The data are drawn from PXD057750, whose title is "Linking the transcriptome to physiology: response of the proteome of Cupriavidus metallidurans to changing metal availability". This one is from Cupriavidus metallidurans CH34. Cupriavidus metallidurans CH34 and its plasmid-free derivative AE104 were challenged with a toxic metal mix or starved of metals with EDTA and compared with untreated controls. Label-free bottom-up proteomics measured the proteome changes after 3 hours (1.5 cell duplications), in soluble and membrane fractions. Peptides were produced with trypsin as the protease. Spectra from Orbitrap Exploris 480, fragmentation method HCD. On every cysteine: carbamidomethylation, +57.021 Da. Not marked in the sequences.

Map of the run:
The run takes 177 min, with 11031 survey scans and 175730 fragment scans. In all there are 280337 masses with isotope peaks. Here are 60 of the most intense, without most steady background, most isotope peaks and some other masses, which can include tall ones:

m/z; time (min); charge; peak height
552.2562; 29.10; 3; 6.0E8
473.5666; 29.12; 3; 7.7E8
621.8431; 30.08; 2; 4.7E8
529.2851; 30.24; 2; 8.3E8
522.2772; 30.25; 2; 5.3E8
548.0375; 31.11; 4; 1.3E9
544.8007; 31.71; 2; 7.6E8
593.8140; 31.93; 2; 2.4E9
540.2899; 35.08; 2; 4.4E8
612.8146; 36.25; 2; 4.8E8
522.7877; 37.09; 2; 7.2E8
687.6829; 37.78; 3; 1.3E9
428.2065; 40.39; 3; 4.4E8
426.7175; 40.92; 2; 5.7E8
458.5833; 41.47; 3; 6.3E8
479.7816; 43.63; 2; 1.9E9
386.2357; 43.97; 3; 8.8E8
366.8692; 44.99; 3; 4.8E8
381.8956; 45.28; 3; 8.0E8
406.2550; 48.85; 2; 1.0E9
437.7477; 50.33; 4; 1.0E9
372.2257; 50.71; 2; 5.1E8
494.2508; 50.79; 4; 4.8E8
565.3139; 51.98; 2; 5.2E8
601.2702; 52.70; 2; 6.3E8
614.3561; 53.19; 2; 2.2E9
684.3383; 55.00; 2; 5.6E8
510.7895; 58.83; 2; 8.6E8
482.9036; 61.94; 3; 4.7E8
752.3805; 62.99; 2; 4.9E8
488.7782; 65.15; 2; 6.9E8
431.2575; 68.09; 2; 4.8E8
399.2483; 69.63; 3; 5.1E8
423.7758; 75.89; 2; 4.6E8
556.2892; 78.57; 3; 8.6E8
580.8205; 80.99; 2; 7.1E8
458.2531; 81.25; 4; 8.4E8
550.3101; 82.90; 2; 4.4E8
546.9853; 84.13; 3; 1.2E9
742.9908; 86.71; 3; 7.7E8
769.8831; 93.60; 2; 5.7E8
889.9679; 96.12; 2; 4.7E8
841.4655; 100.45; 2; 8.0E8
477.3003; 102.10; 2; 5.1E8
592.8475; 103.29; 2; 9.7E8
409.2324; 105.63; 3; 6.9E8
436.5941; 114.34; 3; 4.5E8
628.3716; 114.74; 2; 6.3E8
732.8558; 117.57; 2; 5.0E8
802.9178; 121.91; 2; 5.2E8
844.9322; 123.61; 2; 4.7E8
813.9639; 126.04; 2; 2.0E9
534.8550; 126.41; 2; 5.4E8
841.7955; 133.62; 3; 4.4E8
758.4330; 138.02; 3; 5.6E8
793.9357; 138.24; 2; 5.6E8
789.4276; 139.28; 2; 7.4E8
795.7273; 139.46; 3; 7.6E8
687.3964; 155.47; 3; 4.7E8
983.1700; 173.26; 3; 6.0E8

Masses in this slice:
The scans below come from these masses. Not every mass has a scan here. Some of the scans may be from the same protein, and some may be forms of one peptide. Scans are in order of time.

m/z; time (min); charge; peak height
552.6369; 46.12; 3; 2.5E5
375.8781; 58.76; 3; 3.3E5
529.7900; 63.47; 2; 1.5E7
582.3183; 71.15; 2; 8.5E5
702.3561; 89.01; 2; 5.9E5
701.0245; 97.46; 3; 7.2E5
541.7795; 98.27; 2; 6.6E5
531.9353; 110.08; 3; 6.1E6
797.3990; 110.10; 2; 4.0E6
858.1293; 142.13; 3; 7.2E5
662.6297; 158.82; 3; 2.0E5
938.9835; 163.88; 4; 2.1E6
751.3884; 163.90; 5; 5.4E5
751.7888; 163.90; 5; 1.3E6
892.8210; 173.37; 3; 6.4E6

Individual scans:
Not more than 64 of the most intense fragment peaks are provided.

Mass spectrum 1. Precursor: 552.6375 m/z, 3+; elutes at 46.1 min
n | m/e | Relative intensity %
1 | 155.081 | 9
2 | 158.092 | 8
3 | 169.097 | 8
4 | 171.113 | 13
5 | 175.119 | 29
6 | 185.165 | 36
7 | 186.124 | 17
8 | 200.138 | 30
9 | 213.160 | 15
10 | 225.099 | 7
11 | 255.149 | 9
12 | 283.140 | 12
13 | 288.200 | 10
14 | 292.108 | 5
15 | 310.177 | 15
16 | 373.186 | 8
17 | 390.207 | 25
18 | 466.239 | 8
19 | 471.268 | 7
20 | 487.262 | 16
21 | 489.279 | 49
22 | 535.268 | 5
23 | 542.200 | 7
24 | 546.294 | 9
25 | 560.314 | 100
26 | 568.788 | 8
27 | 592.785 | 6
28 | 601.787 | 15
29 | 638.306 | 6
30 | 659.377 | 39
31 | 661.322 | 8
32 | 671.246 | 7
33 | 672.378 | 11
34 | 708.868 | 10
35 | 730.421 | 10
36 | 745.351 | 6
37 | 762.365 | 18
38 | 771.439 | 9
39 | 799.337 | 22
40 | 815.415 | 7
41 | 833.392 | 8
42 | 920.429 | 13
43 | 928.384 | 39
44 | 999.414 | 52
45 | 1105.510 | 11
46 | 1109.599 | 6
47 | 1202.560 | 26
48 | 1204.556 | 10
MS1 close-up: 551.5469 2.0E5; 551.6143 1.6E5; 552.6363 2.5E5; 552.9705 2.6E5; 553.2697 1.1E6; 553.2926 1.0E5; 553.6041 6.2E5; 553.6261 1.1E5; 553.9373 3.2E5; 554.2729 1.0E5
First choice: IVLKPGQSATDEEIR (high, 99%)
Source protein: Acyl-CoA synthetase (AMP-forming)/AMP-acid ligase II (Rmet_0610, Q1LQT0)
Fragment matches: y1-NH3 158.092 | y1 175.119 | a2 185.165 | b2 213.160 | internal-PGQ 283.140 | y2 288.200 | y4 546.294 | y11-H2O^2 592.785 | y11^2 601.787 | y5 661.322 | y6-NH3 745.351 | y6 762.365 | y7 833.392 | y8 920.429 | y10 1105.510 | y11 1202.560

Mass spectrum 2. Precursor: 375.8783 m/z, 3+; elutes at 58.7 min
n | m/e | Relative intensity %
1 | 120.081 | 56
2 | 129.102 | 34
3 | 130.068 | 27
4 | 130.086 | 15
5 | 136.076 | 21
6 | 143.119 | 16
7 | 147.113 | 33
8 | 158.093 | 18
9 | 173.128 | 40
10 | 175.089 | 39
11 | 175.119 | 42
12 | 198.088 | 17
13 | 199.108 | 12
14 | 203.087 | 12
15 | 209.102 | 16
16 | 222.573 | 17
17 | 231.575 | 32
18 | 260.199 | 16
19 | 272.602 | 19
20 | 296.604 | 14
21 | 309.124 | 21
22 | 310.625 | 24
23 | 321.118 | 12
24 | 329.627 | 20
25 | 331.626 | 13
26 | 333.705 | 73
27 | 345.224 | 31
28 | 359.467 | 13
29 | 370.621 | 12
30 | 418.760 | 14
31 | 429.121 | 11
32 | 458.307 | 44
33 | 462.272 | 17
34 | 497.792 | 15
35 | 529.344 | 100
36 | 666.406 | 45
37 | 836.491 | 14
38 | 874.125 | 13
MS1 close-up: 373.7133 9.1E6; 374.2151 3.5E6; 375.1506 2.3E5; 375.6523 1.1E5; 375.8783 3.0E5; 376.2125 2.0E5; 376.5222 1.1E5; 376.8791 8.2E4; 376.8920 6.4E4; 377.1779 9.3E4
First choice: MASGLHALGLR (high, 99%)
Source protein: Acyl-CoA synthetase (AMP-forming)/AMP-acid ligase II (Rmet_0610, Q1LQT0)
Fragment matches: y1-NH3 158.093 | a2 175.089 | y1 175.119 | b2 203.087 | internal-HA 209.102 | y6^2 333.705 | y3 345.224 | y8^2 418.760 | y4 458.307 | y9^2 462.272 | y10^2 497.792 | y5 529.344 | y6 666.406

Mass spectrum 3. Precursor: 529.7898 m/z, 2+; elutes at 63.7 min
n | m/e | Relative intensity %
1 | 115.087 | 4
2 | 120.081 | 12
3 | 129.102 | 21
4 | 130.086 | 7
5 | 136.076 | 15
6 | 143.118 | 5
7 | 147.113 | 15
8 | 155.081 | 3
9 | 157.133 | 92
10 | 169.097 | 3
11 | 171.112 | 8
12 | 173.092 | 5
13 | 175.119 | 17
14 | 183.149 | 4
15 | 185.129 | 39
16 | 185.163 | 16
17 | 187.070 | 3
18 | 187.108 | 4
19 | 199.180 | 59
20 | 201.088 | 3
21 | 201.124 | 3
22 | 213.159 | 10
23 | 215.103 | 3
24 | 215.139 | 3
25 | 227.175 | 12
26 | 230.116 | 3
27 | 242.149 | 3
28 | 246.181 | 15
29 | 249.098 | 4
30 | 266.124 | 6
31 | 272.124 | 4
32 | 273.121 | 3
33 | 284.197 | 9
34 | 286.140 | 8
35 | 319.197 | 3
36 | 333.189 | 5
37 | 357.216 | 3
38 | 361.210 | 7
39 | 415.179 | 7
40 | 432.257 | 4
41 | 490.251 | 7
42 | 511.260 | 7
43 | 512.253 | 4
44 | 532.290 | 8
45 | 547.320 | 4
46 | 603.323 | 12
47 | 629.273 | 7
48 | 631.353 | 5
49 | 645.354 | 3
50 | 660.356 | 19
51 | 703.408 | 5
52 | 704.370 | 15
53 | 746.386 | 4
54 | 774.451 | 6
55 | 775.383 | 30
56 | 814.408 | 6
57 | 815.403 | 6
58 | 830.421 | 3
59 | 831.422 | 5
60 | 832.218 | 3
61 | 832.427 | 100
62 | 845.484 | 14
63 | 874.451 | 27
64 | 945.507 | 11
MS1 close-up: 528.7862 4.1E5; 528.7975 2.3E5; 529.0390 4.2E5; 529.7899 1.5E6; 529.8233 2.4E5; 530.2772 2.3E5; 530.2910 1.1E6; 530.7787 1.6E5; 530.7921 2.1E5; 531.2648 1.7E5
First choice: AIVDGLEDVK (high, 99%)
Source protein: Ribosomal silencing factor RsfS (rsfS, Q1LQA9)
Fragment matches: y1-H2O 129.102 | y1-NH3 130.086 | y1 147.113 | a2 157.133 | b2 185.129 | y2 246.181 | internal-VDG 272.124 | b3 284.197 | internal-DGL 286.140 | y3 361.210 | internal-DGLE 415.179 | y4 490.251 | y6 660.356 | y7 775.383 | y8 874.451
Likely also present: VLAAGVTSALR, 2+, precursor 529.32. Ions: y1 175.119 | b2 213.159 | y5 547.320 | y7 703.408 | y8 774.451 | y9 845.484

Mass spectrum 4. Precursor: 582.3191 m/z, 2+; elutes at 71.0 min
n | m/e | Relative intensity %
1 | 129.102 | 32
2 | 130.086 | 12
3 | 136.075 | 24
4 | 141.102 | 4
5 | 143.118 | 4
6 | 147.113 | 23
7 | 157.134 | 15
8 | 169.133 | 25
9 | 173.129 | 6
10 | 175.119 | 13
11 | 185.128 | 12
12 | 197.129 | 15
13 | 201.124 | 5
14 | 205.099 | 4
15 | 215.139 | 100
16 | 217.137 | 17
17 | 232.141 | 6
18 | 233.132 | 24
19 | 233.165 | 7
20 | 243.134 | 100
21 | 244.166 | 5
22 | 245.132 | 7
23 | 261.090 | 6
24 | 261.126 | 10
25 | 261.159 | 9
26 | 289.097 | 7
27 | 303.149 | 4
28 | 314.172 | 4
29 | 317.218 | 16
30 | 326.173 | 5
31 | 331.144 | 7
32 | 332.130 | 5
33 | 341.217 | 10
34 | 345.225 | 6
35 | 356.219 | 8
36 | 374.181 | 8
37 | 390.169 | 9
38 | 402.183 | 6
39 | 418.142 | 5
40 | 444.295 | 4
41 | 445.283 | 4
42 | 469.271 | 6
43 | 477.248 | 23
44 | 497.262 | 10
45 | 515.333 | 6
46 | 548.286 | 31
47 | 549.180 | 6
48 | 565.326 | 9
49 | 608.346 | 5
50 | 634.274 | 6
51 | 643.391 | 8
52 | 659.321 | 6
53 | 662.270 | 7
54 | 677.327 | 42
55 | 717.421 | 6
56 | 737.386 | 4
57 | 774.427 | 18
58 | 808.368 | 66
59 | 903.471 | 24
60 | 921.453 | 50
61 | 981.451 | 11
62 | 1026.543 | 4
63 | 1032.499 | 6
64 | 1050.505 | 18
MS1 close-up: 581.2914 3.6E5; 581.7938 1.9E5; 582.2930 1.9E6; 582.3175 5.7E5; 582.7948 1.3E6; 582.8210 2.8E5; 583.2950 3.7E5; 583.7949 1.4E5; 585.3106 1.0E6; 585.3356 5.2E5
First choice: LAELEYALNK (fairly high, 90%)
Source protein: Acyl-CoA synthetase (AMP-forming)/AMP-acid ligase II (Rmet_0610, Q1LQT0)
Fragment matches: y1-H2O 129.102 | y1-NH3 130.086 | Y immonium 136.075 | y1 147.113 | a2 157.134 | b2 185.128 | y2 261.159 | b3 314.172 | y4 445.283 | y5 608.346 | y6 737.386 | b8 903.471
Likely also present: LEIMEACGIK, 2+, precursor 582.29. Ions: b2 243.134 | y3 317.218 | b3 356.219 | y4 477.248 | y5 548.286 | y6 677.327 | y7 808.368 | y8 921.453 | y9 1050.505

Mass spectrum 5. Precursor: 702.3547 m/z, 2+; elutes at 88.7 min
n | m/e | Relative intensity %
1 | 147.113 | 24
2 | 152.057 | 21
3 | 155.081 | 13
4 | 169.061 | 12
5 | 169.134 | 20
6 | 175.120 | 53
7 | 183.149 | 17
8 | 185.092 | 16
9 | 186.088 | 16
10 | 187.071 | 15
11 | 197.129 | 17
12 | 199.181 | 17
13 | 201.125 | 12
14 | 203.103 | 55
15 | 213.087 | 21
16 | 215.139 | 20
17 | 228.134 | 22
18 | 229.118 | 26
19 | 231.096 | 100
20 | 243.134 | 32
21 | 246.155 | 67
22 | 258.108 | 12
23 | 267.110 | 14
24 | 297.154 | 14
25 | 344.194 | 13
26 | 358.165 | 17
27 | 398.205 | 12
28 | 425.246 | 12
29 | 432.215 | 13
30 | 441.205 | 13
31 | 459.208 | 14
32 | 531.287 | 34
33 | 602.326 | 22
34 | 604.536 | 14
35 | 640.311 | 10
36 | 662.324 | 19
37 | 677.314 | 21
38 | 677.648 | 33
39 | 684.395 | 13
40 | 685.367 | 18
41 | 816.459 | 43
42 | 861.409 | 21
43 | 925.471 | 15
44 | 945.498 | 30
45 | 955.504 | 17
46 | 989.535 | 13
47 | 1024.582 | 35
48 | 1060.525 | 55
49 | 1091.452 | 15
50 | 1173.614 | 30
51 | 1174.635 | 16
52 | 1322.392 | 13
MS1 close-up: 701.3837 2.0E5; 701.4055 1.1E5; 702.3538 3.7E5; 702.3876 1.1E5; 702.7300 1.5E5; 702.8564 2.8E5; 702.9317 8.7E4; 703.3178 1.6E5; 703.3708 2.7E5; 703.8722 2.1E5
First choice: TELDEITAGLDAR (high, 99%)
Source protein: Acyl-CoA synthetase (AMP-forming)/AMP-acid ligase II (Rmet_0610, Q1LQT0)
Fragment matches: y1 175.120 | internal-DA 187.071 | internal-IT-H2O 197.129 | internal-LD-CO 201.125 | a2 203.103 | b2-H2O 213.087 | internal-IT 215.139 | internal-LD 229.118 | b2 231.096 | internal-EL 243.134 | y2 246.155 | b4-H2O 441.205 | b4 459.208 | y5 531.287 | y6 602.326 | y7-H2O 685.367 | y8 816.459 | y9 945.498 | y10 1060.525 | y11 1173.614

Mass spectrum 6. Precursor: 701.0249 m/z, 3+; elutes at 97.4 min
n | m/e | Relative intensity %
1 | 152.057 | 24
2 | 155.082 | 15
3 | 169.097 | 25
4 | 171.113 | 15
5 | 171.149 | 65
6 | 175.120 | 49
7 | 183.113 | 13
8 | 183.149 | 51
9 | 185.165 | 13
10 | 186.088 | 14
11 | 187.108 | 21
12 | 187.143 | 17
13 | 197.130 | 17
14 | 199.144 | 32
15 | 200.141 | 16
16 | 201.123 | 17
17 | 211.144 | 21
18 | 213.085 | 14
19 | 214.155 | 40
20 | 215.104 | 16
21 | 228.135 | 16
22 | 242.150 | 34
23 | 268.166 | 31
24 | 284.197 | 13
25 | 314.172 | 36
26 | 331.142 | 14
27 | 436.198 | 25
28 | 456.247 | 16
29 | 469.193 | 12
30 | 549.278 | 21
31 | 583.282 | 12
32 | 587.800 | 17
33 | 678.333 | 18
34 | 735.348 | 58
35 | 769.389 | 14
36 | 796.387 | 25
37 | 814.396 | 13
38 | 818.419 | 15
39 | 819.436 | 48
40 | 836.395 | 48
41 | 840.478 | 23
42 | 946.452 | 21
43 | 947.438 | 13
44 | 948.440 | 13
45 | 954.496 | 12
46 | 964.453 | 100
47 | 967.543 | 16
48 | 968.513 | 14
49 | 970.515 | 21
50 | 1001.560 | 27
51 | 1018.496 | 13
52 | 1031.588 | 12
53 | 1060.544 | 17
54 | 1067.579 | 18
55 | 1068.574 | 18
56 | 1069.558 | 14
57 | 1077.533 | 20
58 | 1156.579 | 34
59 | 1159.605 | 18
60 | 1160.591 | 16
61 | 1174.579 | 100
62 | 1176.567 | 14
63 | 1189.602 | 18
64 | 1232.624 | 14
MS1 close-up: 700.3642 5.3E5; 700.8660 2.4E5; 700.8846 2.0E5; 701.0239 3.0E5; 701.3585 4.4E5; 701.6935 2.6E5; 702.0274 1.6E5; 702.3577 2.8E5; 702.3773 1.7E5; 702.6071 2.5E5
First choice: VVDVDGQTLPIGATGELCTR (high, 99%)
Source protein: Acyl-CoA synthetase (AMP-forming)/AMP-acid ligase II (Rmet_0610, Q1LQT0)
Fragment matches: internal-IG 171.113 | a2 171.149 | y1 175.120 | internal-LP-CO 183.149 | internal-GQ 186.088 | internal-VD-CO 187.108 | b2 199.144 | internal-LP 211.144 | internal-VD 215.104 | internal-IGA 242.150 | internal-PIG 268.166 | b3 314.172 | y3 436.198 | y4 549.278 | y11^2 587.800 | y5 678.333 | y6 735.348 | b8-H2O 796.387 | b8 814.396 | y7 836.395 | y9-H2O 946.452 | y9 964.453 | y10 1077.533 | y11-H2O 1156.579 | y11 1174.579

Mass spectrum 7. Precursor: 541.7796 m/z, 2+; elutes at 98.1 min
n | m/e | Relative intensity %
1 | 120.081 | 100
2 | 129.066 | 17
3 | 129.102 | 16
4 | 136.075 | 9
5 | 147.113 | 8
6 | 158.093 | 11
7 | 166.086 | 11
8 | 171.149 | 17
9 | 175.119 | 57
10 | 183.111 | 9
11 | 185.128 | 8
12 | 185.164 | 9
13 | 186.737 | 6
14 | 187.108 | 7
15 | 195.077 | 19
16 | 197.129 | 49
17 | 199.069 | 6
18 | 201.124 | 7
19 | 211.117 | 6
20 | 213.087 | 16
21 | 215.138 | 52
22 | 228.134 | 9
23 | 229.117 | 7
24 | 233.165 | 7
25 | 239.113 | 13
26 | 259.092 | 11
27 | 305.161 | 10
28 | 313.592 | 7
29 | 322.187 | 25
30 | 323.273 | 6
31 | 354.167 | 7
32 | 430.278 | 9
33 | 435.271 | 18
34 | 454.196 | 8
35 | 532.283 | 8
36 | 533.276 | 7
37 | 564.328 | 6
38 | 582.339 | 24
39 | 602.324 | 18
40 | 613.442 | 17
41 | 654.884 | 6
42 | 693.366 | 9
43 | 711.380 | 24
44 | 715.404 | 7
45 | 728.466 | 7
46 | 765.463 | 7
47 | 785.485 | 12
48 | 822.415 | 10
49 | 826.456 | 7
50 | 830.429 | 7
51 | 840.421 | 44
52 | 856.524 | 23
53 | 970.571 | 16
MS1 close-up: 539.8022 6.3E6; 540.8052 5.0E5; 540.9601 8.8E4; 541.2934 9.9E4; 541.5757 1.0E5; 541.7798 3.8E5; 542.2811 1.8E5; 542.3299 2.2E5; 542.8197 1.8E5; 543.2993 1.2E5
First choice: EIEEFLFR (high, 99%)
Source protein: Acyl-CoA synthetase (AMP-forming)/AMP-acid ligase II (Rmet_0610, Q1LQT0)
Fragment matches: F immonium 120.081 | y1-NH3 158.093 | y1 175.119 | a2 215.138 | internal-EE 259.092 | y2-NH3 305.161 | y2 322.187 | b3-H2O 354.167 | y3 435.271 | y4-H2O 564.328 | y4 582.339 | y5-H2O 693.366 | y5 711.380 | y6-H2O 822.415 | y6 840.421
Likely also present: INAGDILVLR, 2+, precursor 542.33. Ions: b2 228.134 | y5 613.442 | y6 728.466 | y7 785.485 | y8 856.524 | y9 970.571

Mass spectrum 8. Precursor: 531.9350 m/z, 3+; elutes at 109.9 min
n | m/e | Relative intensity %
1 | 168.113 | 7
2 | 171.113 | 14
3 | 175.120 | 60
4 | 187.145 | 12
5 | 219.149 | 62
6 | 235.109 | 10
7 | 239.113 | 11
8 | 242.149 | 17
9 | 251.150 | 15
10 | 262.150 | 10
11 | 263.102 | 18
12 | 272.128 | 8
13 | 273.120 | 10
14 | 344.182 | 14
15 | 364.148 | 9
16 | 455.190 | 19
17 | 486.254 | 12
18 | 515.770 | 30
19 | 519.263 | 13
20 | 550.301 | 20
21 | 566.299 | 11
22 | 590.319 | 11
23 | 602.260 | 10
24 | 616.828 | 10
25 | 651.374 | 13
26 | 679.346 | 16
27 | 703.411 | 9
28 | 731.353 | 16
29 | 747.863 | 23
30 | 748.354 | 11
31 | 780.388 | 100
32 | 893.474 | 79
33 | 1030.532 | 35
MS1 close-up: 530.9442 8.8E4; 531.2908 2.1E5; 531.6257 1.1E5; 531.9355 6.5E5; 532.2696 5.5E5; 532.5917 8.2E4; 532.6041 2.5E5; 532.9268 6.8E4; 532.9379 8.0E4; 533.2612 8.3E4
First choice: VFDTTHLTELFDR (high, 99%)
Source protein: Ribosomal silencing factor RsfS (rsfS, Q1LQA9)
Fragment matches: y1 175.120 | a2 219.149 | internal-FD-CO 235.109 | internal-TH 239.113 | internal-HL 251.150 | internal-FD 263.102 | y2-NH3 273.120 | internal-LTE 344.182 | internal-DTTH 455.190 | y8^2 515.770 | y4 550.301 | y9^2 566.299 | y10^2 616.828 | y5 679.346 | y12^2 747.863 | y6 780.388 | y7 893.474 | y8 1030.532

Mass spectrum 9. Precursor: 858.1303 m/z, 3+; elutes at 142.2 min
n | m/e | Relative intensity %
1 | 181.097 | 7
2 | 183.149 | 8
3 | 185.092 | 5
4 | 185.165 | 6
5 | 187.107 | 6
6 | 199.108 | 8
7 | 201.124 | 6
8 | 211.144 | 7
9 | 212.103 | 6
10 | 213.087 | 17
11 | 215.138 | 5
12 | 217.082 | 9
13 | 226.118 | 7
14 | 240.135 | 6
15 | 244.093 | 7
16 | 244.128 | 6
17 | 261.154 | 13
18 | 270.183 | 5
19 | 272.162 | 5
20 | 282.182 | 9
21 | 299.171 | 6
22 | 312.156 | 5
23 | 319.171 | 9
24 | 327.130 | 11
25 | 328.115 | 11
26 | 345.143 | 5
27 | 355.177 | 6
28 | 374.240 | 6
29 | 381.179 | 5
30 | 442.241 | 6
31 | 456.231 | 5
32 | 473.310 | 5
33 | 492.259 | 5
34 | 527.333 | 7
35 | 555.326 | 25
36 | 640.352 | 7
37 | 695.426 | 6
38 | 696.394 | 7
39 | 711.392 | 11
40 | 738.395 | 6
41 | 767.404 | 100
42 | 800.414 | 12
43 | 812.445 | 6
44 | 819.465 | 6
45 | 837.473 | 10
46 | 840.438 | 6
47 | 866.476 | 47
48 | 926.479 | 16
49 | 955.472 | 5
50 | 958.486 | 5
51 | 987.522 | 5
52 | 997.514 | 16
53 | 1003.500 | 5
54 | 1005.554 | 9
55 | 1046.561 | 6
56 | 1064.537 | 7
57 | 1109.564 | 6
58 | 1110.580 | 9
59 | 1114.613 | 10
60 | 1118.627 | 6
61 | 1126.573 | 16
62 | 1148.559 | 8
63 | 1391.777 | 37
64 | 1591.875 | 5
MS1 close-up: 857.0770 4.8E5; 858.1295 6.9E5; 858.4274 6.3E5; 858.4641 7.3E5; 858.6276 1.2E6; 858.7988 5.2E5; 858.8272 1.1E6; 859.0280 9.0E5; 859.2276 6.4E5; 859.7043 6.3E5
First choice: GADTPPLSELTVPALLANTAALHGSR (fairly high, 90%)
Source protein: Acyl-CoA synthetase (AMP-forming)/AMP-acid ligase II (Rmet_0610, Q1LQT0)
Fragment matches: internal-TAA-H2O 226.118 | b3 244.093 | internal-TAA 244.128 | internal-PAL 282.182 | internal-LAN 299.171 | y3 319.171 | b4-H2O 327.130 | b4 345.143 | y4 456.231 | y6 640.352 | y14^2 696.394 | y7 711.392 | y8 812.445 | y9 926.479 | y10 997.514 | b11-H2O 1064.537 | y11 1110.580 | y22^2 1114.613 | y14 1391.777 | y16 1591.875

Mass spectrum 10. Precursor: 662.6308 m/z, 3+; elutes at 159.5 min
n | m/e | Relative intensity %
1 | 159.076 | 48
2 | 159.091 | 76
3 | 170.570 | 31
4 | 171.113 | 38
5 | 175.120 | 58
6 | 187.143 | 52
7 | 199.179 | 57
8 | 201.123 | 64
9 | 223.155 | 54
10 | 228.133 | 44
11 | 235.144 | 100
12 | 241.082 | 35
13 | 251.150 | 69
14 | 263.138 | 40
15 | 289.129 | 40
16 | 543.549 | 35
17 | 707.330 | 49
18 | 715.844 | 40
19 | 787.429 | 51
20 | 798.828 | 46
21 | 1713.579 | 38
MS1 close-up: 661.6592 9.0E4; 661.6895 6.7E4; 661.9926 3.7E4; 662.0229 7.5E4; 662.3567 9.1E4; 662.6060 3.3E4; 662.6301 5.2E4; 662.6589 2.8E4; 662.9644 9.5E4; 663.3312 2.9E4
First choice: not identified

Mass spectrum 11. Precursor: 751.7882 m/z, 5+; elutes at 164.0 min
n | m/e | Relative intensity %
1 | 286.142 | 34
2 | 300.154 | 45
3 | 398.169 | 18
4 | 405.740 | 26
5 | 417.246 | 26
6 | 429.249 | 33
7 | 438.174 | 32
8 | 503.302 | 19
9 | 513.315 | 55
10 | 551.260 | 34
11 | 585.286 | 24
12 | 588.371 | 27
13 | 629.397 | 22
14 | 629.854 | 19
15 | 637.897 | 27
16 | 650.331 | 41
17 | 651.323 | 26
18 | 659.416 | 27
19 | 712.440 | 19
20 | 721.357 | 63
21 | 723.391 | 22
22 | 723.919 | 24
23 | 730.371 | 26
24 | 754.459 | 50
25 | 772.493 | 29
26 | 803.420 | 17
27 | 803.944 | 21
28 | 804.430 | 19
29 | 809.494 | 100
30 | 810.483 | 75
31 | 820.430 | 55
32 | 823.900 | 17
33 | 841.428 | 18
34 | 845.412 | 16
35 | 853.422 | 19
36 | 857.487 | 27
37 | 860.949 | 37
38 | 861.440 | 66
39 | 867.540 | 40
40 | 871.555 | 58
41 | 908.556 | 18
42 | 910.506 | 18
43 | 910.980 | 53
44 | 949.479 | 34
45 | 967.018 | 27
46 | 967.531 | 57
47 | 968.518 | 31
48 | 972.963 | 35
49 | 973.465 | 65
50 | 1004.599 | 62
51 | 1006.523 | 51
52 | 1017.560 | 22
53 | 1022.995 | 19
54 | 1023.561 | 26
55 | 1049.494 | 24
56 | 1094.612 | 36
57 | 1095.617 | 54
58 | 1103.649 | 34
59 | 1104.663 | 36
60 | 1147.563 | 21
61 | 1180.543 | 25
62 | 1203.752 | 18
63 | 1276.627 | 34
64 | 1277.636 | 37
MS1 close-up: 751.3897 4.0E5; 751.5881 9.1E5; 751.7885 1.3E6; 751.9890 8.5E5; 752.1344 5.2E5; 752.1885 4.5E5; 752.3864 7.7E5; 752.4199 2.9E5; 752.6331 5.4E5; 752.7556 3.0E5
First choice: DAGGHIVAVEGLETGEWVLVDCGDAVVHILQPQLR selected as M+2 (fairly high, 90%)
Source protein: Ribosomal silencing factor RsfS (rsfS, Q1LQA9)
Fragment matches: internal-VEG 286.142 | internal-AVE 300.154 | b5 438.174 | y4 513.315 | b6 551.260 | b7 650.331 | b8 721.357 | y6 754.459 | y14^2 803.420 | b9 820.430 | y15^2 860.949 | y7 867.540 | b10 949.479 | y17^2 967.018 | y8 1004.599 | y9 1103.649

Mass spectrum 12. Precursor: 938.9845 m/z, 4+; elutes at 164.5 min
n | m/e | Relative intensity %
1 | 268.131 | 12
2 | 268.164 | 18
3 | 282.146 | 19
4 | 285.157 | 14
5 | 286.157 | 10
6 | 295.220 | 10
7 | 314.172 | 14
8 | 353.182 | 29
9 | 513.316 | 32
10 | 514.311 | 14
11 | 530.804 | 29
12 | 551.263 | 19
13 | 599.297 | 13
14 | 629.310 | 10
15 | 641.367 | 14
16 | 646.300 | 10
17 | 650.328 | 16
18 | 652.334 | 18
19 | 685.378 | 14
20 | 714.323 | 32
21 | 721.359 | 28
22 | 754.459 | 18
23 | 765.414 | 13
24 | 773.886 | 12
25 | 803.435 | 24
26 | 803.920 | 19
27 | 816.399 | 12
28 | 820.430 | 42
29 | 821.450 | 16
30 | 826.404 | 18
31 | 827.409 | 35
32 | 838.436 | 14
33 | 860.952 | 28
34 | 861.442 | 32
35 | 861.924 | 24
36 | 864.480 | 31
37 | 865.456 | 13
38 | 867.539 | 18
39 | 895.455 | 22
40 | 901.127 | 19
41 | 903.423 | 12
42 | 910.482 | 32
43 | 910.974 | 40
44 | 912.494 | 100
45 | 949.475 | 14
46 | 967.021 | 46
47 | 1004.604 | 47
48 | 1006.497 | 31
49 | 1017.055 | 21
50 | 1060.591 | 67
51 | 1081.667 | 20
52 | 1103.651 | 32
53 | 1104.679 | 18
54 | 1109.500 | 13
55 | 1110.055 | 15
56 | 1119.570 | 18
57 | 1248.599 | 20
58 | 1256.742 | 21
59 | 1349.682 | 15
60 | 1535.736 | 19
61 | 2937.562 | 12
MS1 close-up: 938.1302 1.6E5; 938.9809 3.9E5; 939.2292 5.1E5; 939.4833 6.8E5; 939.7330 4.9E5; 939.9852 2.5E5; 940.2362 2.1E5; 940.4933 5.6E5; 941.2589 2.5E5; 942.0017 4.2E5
First choice: DAGGHIVAVEGLETGEWVLVDCGDAVVHILQPQLR (high, 99%)
Source protein: Ribosomal silencing factor RsfS (rsfS, Q1LQA9)
Fragment matches: y4 513.316 | b6 551.263 | y5 641.367 | b7 650.328 | b8 721.359 | y6 754.459 | y14^2 803.435 | b9 820.430 | y15^2 860.952 | y7 867.539 | y16^2 910.482 | b10 949.475 | y17^2 967.021 | y8 1004.604 | b11 1006.497 | y9 1103.651 | b12 1119.570 | b13 1248.599 | y11-NH3 1256.742 | b14 1349.682 | b16 1535.736

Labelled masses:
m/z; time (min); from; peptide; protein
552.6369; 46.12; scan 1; IVLKPGQSATDEEIR; Acyl-CoA synthetase (AMP-forming)/AMP-acid ligase II (Q1LQT0)
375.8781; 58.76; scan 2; MASGLHALGLR; Acyl-CoA synthetase (AMP-forming)/AMP-acid ligase II (Q1LQT0)
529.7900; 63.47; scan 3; AIVDGLEDVK; rsfS
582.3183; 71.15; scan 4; LAELEYALNK; Acyl-CoA synthetase (AMP-forming)/AMP-acid ligase II (Q1LQT0)
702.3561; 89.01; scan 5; TELDEITAGLDAR; Acyl-CoA synthetase (AMP-forming)/AMP-acid ligase II (Q1LQT0)
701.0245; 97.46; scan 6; VVDVDGQTLPIGATGELCTR; Acyl-CoA synthetase (AMP-forming)/AMP-acid ligase II (Q1LQT0)
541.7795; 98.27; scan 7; EIEEFLFR; Acyl-CoA synthetase (AMP-forming)/AMP-acid ligase II (Q1LQT0)
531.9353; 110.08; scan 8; VFDTTHLTELFDR; rsfS
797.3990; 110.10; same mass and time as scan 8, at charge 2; VFDTTHLTELFDR; rsfS
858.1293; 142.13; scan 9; GADTPPLSELTVPALLANTAALHGSR; Acyl-CoA synthetase (AMP-forming)/AMP-acid ligase II (Q1LQT0)
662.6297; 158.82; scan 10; no label; -
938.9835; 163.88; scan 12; DAGGHIVAVEGLETGEWVLVDCGDAVVHILQPQLR; rsfS
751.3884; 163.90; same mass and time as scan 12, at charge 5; DAGGHIVAVEGLETGEWVLVDCGDAVVHILQPQLR; rsfS
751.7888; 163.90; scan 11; DAGGHIVAVEGLETGEWVLVDCGDAVVHILQPQLR selected as M+2; rsfS
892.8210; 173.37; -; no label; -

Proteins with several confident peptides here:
- Scans 1, 2, 4, 5, 6, 7 and 9: 7 peptides of Acyl-CoA synthetase (AMP-forming)/AMP-acid ligase II (Rmet_0610, Q1LQT0). These scans cover residues 19-44, 68-78, 116-125, 199-211, 396-415, 474-481 and 506-520 of its 570 residues.
- Scans 3, 8, 11 and 12: 3 peptides of Ribosomal silencing factor RsfS (rsfS, Q1LQA9). These scans cover residues 17-26, 32-44 and 69-103 of its 256 residues.